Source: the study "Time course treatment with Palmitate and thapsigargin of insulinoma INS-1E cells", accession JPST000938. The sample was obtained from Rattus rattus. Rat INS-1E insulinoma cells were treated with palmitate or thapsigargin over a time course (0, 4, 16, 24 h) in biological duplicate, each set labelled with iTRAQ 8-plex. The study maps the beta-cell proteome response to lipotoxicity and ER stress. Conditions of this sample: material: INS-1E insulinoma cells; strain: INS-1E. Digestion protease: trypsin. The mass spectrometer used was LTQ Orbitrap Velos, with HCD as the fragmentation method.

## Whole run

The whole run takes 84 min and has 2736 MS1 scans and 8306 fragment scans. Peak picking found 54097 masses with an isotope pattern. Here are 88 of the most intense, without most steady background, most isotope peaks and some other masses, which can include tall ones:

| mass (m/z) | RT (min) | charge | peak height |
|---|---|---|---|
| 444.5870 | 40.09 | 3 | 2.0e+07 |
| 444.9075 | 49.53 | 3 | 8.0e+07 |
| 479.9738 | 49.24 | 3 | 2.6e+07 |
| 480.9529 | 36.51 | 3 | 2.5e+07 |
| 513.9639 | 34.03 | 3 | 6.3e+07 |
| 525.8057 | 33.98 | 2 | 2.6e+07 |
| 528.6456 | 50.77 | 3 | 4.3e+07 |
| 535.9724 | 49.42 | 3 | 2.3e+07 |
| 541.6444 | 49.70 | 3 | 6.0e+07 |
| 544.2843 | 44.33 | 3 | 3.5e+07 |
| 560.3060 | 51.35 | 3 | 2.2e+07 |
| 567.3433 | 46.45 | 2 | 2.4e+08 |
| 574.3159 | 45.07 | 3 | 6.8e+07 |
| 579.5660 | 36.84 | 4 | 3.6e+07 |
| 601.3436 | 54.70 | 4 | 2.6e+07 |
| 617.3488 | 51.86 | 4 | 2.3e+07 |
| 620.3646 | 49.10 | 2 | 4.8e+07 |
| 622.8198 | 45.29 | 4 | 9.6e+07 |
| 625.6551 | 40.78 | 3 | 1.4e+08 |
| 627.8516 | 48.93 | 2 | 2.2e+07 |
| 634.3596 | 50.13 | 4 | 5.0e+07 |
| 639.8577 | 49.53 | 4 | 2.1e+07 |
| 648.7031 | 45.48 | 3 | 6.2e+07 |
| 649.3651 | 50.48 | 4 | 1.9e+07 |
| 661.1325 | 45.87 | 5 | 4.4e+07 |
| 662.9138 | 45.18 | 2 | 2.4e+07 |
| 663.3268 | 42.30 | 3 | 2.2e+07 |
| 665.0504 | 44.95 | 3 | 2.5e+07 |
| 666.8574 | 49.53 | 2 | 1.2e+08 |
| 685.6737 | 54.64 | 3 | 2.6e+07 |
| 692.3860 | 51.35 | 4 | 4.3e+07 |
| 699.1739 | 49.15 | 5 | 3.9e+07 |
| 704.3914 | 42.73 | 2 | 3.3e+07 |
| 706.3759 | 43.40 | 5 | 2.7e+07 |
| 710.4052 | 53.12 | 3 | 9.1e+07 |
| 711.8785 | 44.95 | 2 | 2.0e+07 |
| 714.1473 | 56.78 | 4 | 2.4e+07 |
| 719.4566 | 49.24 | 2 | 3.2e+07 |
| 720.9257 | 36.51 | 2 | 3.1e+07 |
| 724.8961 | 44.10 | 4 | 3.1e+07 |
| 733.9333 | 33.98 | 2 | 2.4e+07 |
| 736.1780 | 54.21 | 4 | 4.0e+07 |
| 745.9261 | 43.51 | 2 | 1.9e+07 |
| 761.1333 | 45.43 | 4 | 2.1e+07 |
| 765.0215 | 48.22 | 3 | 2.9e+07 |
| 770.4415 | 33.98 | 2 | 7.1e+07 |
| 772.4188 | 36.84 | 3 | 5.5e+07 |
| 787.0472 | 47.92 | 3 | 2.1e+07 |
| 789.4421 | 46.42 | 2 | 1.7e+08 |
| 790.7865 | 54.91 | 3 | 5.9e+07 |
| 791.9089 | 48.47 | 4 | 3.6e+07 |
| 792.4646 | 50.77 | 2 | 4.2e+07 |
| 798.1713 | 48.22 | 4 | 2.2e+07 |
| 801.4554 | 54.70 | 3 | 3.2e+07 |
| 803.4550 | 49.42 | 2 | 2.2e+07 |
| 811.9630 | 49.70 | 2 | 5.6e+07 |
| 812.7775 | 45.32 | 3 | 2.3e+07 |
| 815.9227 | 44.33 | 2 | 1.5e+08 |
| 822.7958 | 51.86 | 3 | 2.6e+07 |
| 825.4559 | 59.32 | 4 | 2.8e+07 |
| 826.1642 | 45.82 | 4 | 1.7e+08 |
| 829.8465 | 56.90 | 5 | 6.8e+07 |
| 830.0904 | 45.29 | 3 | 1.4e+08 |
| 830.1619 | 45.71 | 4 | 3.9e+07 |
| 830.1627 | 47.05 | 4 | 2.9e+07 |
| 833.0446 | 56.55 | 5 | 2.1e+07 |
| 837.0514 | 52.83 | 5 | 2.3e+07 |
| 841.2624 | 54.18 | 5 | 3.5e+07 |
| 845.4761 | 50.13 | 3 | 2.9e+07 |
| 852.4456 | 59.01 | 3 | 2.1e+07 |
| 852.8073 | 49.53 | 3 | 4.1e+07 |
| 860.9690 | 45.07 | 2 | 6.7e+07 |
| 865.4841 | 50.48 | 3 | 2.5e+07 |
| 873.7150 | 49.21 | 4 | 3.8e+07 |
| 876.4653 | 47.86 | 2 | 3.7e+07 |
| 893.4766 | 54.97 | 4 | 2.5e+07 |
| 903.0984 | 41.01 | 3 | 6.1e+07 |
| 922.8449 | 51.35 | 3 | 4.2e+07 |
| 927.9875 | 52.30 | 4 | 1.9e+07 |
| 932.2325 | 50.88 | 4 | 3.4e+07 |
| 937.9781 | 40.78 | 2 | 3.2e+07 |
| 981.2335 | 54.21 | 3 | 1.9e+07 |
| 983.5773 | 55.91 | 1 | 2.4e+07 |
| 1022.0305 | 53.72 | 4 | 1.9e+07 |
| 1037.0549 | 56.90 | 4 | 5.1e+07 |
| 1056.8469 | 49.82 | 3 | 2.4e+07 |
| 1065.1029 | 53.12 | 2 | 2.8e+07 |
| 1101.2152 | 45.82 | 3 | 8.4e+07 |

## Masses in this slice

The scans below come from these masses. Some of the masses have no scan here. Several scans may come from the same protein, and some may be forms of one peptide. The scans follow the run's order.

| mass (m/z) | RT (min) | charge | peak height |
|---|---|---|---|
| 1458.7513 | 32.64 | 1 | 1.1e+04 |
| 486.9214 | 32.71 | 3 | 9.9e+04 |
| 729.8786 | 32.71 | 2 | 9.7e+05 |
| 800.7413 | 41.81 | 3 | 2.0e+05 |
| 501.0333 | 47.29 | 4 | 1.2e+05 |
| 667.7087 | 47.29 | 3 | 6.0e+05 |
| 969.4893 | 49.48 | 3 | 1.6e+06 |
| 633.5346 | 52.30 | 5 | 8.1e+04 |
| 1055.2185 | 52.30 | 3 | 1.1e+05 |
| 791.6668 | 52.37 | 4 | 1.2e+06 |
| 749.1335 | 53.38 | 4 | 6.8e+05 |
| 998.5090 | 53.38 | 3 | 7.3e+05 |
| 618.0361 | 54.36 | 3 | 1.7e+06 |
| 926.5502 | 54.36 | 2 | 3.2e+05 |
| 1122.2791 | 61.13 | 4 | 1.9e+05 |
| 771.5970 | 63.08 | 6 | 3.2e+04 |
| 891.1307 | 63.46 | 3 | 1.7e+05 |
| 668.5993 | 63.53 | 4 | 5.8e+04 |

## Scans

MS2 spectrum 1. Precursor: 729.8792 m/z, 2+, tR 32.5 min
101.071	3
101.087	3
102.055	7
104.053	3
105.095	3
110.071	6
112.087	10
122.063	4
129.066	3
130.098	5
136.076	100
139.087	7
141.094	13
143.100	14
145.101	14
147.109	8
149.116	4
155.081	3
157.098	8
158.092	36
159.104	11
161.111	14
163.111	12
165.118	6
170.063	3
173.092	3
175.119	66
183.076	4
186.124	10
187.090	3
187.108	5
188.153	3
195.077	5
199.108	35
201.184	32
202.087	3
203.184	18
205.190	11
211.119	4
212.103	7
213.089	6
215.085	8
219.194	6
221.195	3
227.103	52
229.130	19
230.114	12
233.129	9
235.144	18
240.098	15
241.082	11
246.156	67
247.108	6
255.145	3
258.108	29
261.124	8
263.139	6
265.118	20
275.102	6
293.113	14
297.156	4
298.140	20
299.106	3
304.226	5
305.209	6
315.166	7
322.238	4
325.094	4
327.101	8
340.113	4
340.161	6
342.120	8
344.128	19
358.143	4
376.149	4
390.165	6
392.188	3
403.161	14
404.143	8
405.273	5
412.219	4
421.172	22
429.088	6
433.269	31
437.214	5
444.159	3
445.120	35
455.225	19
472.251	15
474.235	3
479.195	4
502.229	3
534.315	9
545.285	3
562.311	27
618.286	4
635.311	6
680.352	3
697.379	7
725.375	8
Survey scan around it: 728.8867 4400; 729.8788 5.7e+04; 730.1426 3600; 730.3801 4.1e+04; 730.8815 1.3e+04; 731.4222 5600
Candidates:
- [+304.2054]-QEYVYPEAR (confidence 99%)
Protein: Calcium uniporter protein (Mcu, A6K3V1, Rattus norvegicus)
Fragment matches: y1 at 175.119 | y2 at 246.156 | y4 at 472.251 | y5 at 635.311 | b1 at 433.269 | b2 at 562.311 | b3 at 725.375 | y1-NH3 at 158.092 | y2-NH3 at 229.130 | y4-NH3 at 455.225 | y5-NH3 at 618.286 | b2-NH3 at 545.285 | a1 at 405.273 | a2 at 534.315 | a3 at 697.379 | int PEA at 298.140 | int YPE at 390.165 | immonium Q at 101.071 | immonium E at 102.055 | immonium R-NH3 at 112.087 | immonium Y at 136.076 | intact tag at 305.209

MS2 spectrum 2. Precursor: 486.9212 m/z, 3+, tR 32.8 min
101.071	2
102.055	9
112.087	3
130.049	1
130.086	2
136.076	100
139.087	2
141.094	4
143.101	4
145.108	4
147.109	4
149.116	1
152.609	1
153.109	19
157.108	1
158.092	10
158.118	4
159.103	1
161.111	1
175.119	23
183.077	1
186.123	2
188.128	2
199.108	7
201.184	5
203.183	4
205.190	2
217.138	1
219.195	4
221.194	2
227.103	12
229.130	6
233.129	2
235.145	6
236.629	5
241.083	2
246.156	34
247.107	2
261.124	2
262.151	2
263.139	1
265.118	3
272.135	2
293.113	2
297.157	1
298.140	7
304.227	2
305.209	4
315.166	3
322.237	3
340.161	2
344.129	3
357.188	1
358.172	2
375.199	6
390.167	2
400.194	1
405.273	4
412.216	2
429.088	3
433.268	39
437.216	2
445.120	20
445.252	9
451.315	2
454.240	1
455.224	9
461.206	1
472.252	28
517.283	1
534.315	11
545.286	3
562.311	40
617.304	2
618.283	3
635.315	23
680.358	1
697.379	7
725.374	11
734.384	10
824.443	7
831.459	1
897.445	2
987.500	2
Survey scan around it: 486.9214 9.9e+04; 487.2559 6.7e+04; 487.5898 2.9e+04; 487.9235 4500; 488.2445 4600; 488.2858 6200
Same neutral mass as scan 1, in a different charge state and at about the same time. The peaks in common include scan 1's b1, b2, b3, y1, y2, y4 and y5.
Candidates:
- [+304.2054]-QEYVYPEAR (confidence 99%)
Protein: Calcium uniporter protein (Mcu, A6K3V1, Rattus norvegicus)
Fragment matches: y1 at 175.119 | y2 at 246.156 | y3 at 375.199 | y4 at 472.252 | y4 2+ at 236.629 | y5 at 635.315 | y6 at 734.384 | y7 at 897.445 | b1 at 433.268 | b2 at 562.311 | b3 at 725.374 | b4 at 824.443 | b5 at 987.500 | y1-H2O at 157.108 | y1-NH3 at 158.092 | y2-NH3 at 229.130 | y3-H2O at 357.188 | y3-NH3 at 358.172 | y4-H2O at 454.240 | y4-NH3 at 455.224 | y5-H2O at 617.304 | y5-NH3 at 618.283 | b2-NH3 at 545.286 | a1 at 405.273 | a2 at 534.315 | a3 at 697.379 | int PE-CO at 199.108 | int PE at 227.103 | int YP-CO at 233.129 | int YV-CO at 235.145 | int YP at 261.124 | int YV at 263.139 | int EY-CO at 265.118 | int EY at 293.113 | int PEA at 298.140 | int YPE at 390.167 | int YPEA at 461.206 | immonium Q at 101.071 | immonium E at 102.055 | immonium R-NH3 at 112.087 | immonium Y at 136.076 | intact tag at 305.209

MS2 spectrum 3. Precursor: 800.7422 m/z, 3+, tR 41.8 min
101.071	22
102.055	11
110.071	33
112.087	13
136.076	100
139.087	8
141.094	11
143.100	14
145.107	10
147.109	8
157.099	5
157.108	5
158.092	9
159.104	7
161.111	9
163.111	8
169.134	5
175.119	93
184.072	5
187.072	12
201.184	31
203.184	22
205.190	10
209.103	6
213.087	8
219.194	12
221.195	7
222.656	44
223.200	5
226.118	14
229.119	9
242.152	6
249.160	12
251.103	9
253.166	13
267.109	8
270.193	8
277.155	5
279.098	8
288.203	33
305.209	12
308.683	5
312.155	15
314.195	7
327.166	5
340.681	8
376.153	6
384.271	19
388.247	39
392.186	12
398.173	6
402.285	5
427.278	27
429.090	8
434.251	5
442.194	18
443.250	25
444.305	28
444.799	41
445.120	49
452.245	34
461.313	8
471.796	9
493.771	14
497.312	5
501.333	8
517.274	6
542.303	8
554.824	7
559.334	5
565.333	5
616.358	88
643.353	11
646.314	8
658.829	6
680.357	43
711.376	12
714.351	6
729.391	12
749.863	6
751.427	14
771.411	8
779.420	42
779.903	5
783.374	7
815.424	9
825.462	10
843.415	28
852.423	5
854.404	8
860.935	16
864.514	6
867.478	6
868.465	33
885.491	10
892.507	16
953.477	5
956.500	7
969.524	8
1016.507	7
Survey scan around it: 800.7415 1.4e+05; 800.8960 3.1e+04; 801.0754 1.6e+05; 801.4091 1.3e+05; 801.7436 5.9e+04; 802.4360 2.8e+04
Candidates: no confident match

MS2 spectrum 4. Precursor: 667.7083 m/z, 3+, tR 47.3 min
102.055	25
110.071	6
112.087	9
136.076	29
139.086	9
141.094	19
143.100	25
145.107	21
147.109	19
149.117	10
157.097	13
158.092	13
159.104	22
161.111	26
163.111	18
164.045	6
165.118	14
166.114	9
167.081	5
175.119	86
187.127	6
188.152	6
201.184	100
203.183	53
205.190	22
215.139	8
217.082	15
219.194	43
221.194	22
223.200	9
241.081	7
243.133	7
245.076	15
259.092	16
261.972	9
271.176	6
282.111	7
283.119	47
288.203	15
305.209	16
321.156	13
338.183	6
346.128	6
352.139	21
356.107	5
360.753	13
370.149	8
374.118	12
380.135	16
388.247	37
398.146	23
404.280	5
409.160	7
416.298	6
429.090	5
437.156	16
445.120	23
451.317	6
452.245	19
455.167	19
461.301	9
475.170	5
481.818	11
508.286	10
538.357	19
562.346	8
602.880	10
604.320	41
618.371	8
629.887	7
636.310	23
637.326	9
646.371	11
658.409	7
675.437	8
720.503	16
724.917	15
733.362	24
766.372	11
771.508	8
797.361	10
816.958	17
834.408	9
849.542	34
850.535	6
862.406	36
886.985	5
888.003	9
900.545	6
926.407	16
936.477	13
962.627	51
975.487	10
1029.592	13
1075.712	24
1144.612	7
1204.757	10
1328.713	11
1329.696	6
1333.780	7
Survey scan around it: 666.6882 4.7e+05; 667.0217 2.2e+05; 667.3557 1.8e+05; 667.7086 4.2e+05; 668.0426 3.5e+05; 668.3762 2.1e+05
Candidates:
- [+304.2054]-M[+15.9949]TDEEILEK[+304.2054]LR (confidence 99%)
Protein: Serine/threonine-protein kinase PAK 3 (Pak3, Q62829, Rattus norvegicus)
Fragment matches: y1 at 175.119 | y2 at 288.203 | y3 at 720.503 | y3 2+ at 360.753 | y4 at 849.542 | y5 at 962.627 | y5 2+ at 481.818 | y6 at 1075.712 | y6 2+ at 538.357 | y7 at 1204.757 | y7 2+ at 602.880 | y8 at 1333.780 | y9 2+ at 724.917 | b1 at 452.245 | b4 at 797.361 | b5 at 926.407 | y1-NH3 at 158.092 | y2-NH3 at 271.176 | b3-CH4SO at 604.320 | b4-CH4SO at 733.362 | b5-CH4SO at 862.406 | b6-CH4SO at 975.487 | precursor-CH4SO 3+ at 646.371 | int TDE at 346.128 | int DEE-H2O at 356.107 | int DEE at 374.118 | int TDEE at 475.170 | int LEK[+304.2054] at 675.437 | immonium E at 102.055 | immonium R-NH3 at 112.087 | intact tag at 305.209 | y4 M+1 at 850.535

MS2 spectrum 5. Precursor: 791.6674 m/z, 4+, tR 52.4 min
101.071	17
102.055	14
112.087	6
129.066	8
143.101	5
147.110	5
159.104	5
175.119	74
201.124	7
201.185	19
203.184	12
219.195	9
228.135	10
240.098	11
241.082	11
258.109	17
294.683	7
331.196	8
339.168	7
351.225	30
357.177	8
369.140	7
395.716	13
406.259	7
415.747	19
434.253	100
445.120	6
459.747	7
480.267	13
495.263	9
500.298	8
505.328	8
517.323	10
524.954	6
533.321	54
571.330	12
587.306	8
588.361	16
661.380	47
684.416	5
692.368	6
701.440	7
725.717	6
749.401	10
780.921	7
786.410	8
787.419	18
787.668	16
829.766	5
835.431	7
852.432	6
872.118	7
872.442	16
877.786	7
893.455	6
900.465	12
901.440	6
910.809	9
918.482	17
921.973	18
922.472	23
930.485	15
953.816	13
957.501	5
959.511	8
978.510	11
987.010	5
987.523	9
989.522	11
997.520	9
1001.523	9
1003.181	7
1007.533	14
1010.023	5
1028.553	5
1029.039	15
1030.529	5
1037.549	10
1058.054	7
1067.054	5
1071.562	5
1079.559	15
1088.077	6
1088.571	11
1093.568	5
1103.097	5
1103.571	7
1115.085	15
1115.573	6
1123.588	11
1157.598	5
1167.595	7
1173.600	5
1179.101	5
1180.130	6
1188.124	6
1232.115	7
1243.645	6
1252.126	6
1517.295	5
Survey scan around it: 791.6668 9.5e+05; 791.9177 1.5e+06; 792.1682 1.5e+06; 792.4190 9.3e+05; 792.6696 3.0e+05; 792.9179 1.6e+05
Candidates:
- [+304.2054]-EVQEQATTLGTERNTLEEELASVRR (confidence 99%)
Protein: Kinesin-like protein KIFC1 (Kifc1, Q5XI63, Rattus norvegicus)
Fragment matches: y1 at 175.119 | y4 at 517.323 | y5 at 588.361 | y5 2+ at 294.683 | y6 at 701.440 | y6 2+ at 351.225 | y7 2+ at 415.747 | y8 2+ at 480.267 | y9 at 1088.571 | y13 3+ at 524.954 | y16 2+ at 930.485 | y17 2+ at 987.010 | y18 2+ at 1037.549 | y19 2+ at 1088.077 | y19 3+ at 725.717 | y20 2+ at 1123.588 | y20 3+ at 749.401 | y22 2+ at 1252.126 | y23 3+ at 877.786 | y24 3+ at 910.809 | b1 at 434.253 | b2 at 533.321 | b3 at 661.380 | b5 at 918.482 | b6 at 989.522 | b18 2+ at 1167.595 | b19 2+ at 1232.115 | y4-NH3 at 500.298 | y5-NH3 at 571.330 | y6-NH3 at 684.416 | y9-NH3 at 1071.562 | y15-NH3 2+ at 893.455 | y16-NH3 2+ at 921.973 | y17-NH3 2+ at 978.510 | y18-H2O 2+ at 1028.553 | y18-NH3 2+ at 1029.039 | y19-NH3 2+ at 1079.559 | y20-NH3 2+ at 1115.085 | y21-NH3 2+ at 1179.101 | y22-NH3 2+ at 1243.645 | b5-H2O at 900.465 | b8-H2O at 1173.600 | b14-H2O 2+ at 922.472 | a1 at 406.259 | a2 at 505.328 | precursor-NH3 4+ at 787.419 | int VQ at 228.135 | int QE-H2O at 240.098 | int QE at 258.109 | int VQE-H2O at 339.168 | int VQE at 357.177 | immonium Q at 101.071 | immonium E at 102.055 | immonium R-NH3 at 112.087 | precursor-NH3 4+ M+1 at 787.668 | y17 2+ M+1 at 987.523 | y20-NH3 2+ M+1 at 1115.573

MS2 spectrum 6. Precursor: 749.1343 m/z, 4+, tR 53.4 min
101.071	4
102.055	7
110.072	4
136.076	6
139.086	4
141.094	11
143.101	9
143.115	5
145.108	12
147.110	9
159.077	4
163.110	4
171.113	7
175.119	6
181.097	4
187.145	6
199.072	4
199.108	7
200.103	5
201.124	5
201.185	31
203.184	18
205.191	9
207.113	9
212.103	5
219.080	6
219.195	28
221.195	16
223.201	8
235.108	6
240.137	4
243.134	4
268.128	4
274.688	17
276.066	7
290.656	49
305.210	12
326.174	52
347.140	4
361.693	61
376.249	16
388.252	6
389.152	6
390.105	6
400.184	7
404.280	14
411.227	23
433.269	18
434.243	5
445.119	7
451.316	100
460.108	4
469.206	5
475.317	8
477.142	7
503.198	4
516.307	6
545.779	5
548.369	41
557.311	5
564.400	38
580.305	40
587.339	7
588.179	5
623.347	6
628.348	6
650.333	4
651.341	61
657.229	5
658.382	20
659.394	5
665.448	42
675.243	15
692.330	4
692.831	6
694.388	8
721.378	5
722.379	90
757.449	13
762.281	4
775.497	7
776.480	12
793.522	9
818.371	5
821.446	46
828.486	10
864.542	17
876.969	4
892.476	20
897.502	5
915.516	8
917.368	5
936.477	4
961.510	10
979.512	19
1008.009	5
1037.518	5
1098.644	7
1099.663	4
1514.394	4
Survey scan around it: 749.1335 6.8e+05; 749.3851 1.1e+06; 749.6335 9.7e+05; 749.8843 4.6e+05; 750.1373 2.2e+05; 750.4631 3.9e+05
Candidates:
- [+304.2054]-AGM[+15.9949]AAVASPTSNC[+57.0215]DLESFAQTLK[+304.2054] (confidence 99%)
Protein: Arachidonate--CoA ligase (Slc27a4, A6JTS4, Rattus norvegicus)
Fragment matches: y1 at 451.316 | y2 at 564.400 | y3 at 665.448 | y5 at 864.542 | y7 at 1098.644 | y15 2+ at 1008.009 | b1 at 376.249 | b2 at 433.269 | b3 at 580.305 | b4 at 651.341 | b5 at 722.379 | b6 at 821.446 | b7 at 892.476 | b8 at 979.512 | y4-H2O at 775.497 | y4-NH3 at 776.480 | y4-H2O 2+ at 388.252 | b3-CH4SO at 516.307 | b4-CH4SO at 587.339 | b5-CH4SO at 658.382 | b6-CH4SO at 757.449 | b7-CH4SO at 828.486 | b8-CH4SO at 915.516 | b8-H2O at 961.510 | a4 at 623.347 | a5 at 694.388 | int AV-CO at 143.115 | int AS at 159.077 | int AV at 171.113 | int PT-H2O at 181.097 | int PT at 199.108 | int AQ at 200.103 | int SF-CO at 207.113 | int M[+15.9949]A at 219.080 | int SF at 235.108 | int LE at 243.134 | int C[+57.0215]D at 276.066 | int GM[+15.9949]AA at 347.140 | int C[+57.0215]DL at 389.152 | int NC[+57.0215]D at 390.105 | int PTSN at 400.184 | int SNC[+57.0215]D at 477.142 | int PTSNC[+57.0215]D at 675.243 | immonium Q at 101.071 | immonium E at 102.055 | intact tag at 305.210 | b5-CH4SO M+1 at 659.394 | y7 M+1 at 1099.663

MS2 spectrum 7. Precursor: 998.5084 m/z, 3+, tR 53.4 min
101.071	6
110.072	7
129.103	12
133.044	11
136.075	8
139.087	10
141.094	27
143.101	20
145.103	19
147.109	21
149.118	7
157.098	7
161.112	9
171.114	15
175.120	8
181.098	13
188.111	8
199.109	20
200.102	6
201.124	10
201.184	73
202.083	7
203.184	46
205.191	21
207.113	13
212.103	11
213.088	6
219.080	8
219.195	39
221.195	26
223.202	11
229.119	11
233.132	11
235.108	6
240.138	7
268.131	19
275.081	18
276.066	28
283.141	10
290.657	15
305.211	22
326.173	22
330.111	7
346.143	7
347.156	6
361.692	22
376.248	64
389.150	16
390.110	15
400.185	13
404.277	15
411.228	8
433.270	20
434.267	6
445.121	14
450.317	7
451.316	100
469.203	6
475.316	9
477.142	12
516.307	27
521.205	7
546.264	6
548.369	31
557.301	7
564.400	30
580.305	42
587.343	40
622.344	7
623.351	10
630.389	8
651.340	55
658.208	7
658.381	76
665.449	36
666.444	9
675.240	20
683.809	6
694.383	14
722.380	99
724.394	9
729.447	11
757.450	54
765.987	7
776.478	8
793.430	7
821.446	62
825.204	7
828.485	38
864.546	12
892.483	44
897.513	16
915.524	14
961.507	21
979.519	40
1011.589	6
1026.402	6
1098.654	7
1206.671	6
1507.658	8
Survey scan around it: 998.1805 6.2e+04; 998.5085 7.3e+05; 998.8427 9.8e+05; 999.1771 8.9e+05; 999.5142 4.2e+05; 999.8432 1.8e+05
The same neutral mass as scan 6, at another charge and at about the same time. Recurring here: that scan's b5, b6, b7, b8, y1, y2, y3 and y5.
Candidates:
- [+304.2054]-AGM[+15.9949]AAVASPTSNC[+57.0215]DLESFAQTLK[+304.2054] (confidence 99%)
Protein: Arachidonate--CoA ligase (Slc27a4, A6JTS4, Rattus norvegicus)
Fragment matches: y1 at 451.316 | y2 at 564.400 | y3 at 665.449 | y5 at 864.546 | b1 at 376.248 | b2 at 433.270 | b3 at 580.305 | b4 at 651.340 | b5 at 722.380 | b6 at 821.446 | b7 at 892.483 | b8 at 979.519 | y4-NH3 at 776.478 | b3-CH4SO at 516.307 | b4-CH4SO at 587.343 | b5-CH4SO at 658.381 | b6-CH4SO at 757.450 | b7-CH4SO at 828.485 | b8-CH4SO at 915.524 | b8-H2O at 961.507 | a4 at 623.351 | a5 at 694.383 | int C[+57.0215]DL at 389.150 | int NC[+57.0215]D at 390.110 | int PTSN at 400.185 | int SNC[+57.0215]D at 477.142 | int PTSNC[+57.0215]D at 675.240 | immonium Q at 101.071 | immonium C(cam) at 133.044 | intact tag at 305.211 | b2 M+1 at 434.267 | y3 M+1 at 666.444

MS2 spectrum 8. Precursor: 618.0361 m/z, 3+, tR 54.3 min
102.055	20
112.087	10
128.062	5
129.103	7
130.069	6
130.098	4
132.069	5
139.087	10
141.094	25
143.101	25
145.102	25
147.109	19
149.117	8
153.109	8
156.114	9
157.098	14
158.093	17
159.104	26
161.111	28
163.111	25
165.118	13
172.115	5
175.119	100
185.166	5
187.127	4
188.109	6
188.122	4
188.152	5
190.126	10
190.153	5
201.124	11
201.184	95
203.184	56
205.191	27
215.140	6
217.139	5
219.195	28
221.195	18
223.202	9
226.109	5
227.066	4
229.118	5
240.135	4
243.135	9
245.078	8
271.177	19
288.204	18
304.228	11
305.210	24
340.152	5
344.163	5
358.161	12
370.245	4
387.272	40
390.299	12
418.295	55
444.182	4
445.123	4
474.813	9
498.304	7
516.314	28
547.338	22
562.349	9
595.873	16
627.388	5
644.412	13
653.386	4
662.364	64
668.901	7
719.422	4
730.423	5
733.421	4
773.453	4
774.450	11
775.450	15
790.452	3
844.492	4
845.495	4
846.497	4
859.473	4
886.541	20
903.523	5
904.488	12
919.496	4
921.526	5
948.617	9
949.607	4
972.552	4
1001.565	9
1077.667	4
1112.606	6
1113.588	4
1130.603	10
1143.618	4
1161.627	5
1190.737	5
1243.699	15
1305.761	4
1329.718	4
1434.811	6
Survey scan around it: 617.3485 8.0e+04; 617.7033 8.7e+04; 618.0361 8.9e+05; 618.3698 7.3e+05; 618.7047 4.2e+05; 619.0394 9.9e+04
Candidates:
- [+304.2054]-IEDLEK[+304.2054]EVLR (confidence 99%)
Protein: PRKC apoptosis WT1 regulator protein (Pawr, Q62627, Rattus norvegicus)
Fragment matches: y1 at 175.119 | y2 at 288.204 | y3 at 387.272 | y4 at 516.314 | y5 at 948.617 | y5 2+ at 474.813 | y6 at 1077.667 | y7 at 1190.737 | y7 2+ at 595.873 | y8 at 1305.761 | y8 2+ at 653.386 | y9 at 1434.811 | b1 at 418.295 | b2 at 547.338 | b3 at 662.364 | b4 at 775.450 | b5 at 904.488 | b6 2+ at 668.901 | b7 2+ at 733.421 | y1-NH3 at 158.093 | y2-NH3 at 271.177 | y3-NH3 at 370.245 | y4-H2O at 498.304 | b8-NH3 2+ at 774.450 | a1 at 390.299 | int EDL-H2O at 340.152 | int EDL at 358.161 | int DLEK[+304.2054] at 790.452 | immonium E at 102.055 | immonium R-NH3 at 112.087 | intact tag at 305.210 | y5 M+1 at 949.607

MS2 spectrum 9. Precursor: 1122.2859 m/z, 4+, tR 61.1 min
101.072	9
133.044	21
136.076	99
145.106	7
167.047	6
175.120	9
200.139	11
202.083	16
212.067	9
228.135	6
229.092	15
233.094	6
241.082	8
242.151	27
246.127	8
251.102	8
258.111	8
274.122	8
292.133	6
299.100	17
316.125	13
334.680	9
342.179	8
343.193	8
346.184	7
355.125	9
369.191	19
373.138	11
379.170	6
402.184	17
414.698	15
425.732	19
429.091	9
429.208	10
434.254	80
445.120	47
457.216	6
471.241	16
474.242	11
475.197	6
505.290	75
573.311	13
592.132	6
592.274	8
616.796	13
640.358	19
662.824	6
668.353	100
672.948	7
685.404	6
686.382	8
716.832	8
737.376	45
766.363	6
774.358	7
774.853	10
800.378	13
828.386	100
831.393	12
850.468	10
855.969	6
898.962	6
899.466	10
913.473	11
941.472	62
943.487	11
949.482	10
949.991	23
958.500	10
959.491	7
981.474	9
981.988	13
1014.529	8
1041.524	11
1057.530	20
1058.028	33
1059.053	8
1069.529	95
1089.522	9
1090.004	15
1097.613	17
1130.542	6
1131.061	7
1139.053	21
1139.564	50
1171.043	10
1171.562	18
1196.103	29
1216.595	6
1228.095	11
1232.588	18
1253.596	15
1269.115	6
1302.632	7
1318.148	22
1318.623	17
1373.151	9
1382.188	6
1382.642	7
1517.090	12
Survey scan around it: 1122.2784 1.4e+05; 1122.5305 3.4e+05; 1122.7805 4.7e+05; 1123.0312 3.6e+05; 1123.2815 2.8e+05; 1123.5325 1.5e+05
Candidates:
- [+304.2054]-EAYC[+57.0215]LQYSNNLQEDIYSETSGHFRDTLM[+15.9949]NLVQGNR (confidence 35%)
- anything else (confidence 65%)
Protein: Annexin A10 (Anxa10, A0ABK0L9T9, Rattus norvegicus), if the peptide is right
Fragment matches: y1 at 175.120 | y3 at 346.184 | y4 at 474.242 | y5 at 573.311 | y6 at 686.382 | y17 2+ at 981.474 | y19 2+ at 1089.522 | y20 2+ at 1171.043 | b1 at 434.254 | b2 at 505.290 | b3 at 668.353 | b4 at 828.386 | b5 at 941.472 | b6 at 1069.529 | b7 at 1232.588 | y4-NH3 at 457.216 | y10-CH4SO at 1097.613 | y17-CH4SO 2+ at 949.482 | y19-CH4SO 2+ at 1057.530 | y20-CH4SO 2+ at 1139.053 | a3 at 640.358 | a5 at 913.473 | a6 at 1041.524 | int NL-CO at 200.139 | int SN at 202.083 | int NL at 228.135 | int NN at 229.092 | int YS-H2O at 233.094 | int LQ at 242.151 | int C[+57.0215]L-CO at 246.127 | int YS at 251.102 | int QE at 258.111 | int C[+57.0215]L at 274.122 | int QY at 292.133 | int SNN at 316.125 | int NNL at 342.179 | int QED-H2O at 355.125 | int QED at 373.138 | int C[+57.0215]LQ at 402.184 | int SNNL at 429.208 | immonium Q at 101.072 | immonium C(cam) at 133.044 | immonium Y at 136.076 | y17 2+ M+1 at 981.988 | y19-CH4SO 2+ M+1 at 1058.028 | y20-CH4SO 2+ M+1 at 1139.564 | y20 2+ M+1 at 1171.562

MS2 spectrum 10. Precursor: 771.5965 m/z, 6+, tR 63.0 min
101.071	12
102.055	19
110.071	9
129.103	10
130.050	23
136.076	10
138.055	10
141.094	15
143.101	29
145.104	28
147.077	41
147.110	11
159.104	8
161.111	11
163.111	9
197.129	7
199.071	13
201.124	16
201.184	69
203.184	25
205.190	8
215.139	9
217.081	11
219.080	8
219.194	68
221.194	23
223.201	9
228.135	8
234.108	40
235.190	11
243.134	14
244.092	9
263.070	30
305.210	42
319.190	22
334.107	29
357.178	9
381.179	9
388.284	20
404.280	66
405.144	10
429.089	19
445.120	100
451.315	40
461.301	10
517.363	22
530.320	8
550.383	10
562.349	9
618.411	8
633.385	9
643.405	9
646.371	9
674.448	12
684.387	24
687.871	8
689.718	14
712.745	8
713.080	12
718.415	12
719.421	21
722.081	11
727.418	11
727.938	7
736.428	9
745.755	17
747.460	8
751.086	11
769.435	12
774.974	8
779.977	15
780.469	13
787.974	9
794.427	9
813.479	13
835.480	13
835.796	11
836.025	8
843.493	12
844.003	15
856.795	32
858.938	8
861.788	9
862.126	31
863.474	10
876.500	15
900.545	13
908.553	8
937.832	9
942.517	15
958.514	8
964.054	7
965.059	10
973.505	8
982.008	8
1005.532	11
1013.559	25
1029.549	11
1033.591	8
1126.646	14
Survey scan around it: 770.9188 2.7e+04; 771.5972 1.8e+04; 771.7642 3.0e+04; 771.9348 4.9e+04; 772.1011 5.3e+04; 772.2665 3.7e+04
Candidates: no confident match

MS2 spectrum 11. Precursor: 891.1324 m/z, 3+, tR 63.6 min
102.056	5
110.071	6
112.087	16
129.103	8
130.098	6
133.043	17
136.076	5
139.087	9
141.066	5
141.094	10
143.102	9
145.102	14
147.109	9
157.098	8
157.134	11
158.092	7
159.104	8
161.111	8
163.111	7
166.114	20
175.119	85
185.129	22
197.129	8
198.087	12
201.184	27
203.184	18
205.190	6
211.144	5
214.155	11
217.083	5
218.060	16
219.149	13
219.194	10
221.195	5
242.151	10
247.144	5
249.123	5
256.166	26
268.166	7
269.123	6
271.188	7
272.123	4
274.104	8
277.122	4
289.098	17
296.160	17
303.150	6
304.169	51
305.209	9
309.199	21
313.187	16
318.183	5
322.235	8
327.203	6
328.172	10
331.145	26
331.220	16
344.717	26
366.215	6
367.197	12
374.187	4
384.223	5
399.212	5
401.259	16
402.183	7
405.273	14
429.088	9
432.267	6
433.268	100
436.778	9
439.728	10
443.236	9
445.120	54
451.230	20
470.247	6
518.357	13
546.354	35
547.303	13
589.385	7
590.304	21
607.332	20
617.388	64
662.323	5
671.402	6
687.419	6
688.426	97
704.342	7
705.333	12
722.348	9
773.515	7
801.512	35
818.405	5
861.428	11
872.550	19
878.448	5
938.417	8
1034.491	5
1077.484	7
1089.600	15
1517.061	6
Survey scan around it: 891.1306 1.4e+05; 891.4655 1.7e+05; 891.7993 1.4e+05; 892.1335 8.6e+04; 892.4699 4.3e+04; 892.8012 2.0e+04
Candidates:
- [+304.2054]-QLAALAC[+57.0215]GLFVESEGVDFERR (confidence 99%)
Protein: UTP20 small subunit processome component (Utp20, F1LXT3, Rattus norvegicus)
Fragment matches: y1 at 175.119 | y2 at 331.220 | y2 2+ at 166.114 | y4 at 607.332 | y4 2+ at 304.169 | y5 at 722.348 | y7 at 878.448 | y7 2+ at 439.728 | b1 at 433.268 | b2 at 546.354 | b3 at 617.388 | b4 at 688.426 | b5 at 801.512 | b6 at 872.550 | b8 at 1089.600 | y1-NH3 at 158.092 | y3-NH3 at 443.236 | y4-NH3 at 590.304 | y5-H2O at 704.342 | y5-NH3 at 705.333 | y7-NH3 at 861.428 | y9-NH3 at 1077.484 | b4-NH3 at 671.402 | a1 at 405.273 | a2 at 518.357 | a5 at 773.515 | int GV-CO at 129.103 | int GV at 157.098 | int LA-CO at 157.134 | int LA at 185.129 | int ES at 217.083 | int C[+57.0215]G at 218.060 | int FV-CO at 219.149 | int FV at 247.144 | int FE-CO at 249.123 | int LAA at 256.166 | int GVD at 272.123 | int SEG at 274.104 | int FE at 277.122 | int AC[+57.0215]G at 289.098 | int GLF at 318.183 | int AALA at 327.203 | int C[+57.0215]GL at 331.145 | int LAC[+57.0215]G at 402.183 | immonium E at 102.056 | immonium R-NH3 at 112.087 | immonium C(cam) at 133.043 | intact tag at 305.209

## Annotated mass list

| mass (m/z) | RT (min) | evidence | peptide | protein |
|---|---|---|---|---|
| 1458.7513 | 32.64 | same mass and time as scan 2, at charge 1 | [+304.2054]-QEYVYPEAR | Mcu |
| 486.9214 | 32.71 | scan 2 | [+304.2054]-QEYVYPEAR | Mcu |
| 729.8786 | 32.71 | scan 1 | [+304.2054]-QEYVYPEAR | Mcu |
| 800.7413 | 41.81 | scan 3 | unassigned | - |
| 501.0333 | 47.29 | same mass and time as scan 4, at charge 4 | [+304.2054]-M[+15.9949]TDEEILEK[+304.2054]LR | Pak3 |
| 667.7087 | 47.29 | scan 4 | [+304.2054]-M[+15.9949]TDEEILEK[+304.2054]LR | Pak3 |
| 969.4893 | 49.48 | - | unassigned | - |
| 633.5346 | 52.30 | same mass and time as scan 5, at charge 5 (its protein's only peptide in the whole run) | [+304.2054]-EVQEQATTLGTERNTLEEELASVRR | Kifc1 (rests on one peptide) |
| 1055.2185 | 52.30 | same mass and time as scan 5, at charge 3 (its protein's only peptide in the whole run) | [+304.2054]-EVQEQATTLGTERNTLEEELASVRR | Kifc1 (rests on one peptide) |
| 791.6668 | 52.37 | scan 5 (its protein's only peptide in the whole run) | [+304.2054]-EVQEQATTLGTERNTLEEELASVRR | Kifc1 (rests on one peptide) |
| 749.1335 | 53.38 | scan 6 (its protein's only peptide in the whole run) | [+304.2054]-AGM[+15.9949]AAVASPTSNC[+57.0215]DLESFAQTLK[+304.2054] | Slc27a4 (rests on one peptide) |
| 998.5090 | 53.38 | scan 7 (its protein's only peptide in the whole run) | [+304.2054]-AGM[+15.9949]AAVASPTSNC[+57.0215]DLESFAQTLK[+304.2054] | Slc27a4 (rests on one peptide) |
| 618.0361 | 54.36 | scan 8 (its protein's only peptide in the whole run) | [+304.2054]-IEDLEK[+304.2054]EVLR | Pawr (rests on one peptide) |
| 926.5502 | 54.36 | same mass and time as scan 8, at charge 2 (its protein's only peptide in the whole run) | [+304.2054]-IEDLEK[+304.2054]EVLR | Pawr (rests on one peptide) |
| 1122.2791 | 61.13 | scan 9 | [+304.2054]-EAYC[+57.0215]LQYSNNLQEDIYSETSGHFRDTLM[+15.9949]NLVQGNR (only a guess) | Anxa10, if the peptide is right |
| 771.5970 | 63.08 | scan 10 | unassigned | - |
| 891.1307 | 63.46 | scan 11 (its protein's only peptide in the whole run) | [+304.2054]-QLAALAC[+57.0215]GLFVESEGVDFERR | Utp20 (rests on one peptide) |
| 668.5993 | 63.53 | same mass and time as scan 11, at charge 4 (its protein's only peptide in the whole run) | [+304.2054]-QLAALAC[+57.0215]GLFVESEGVDFERR | Utp20 (rests on one peptide) |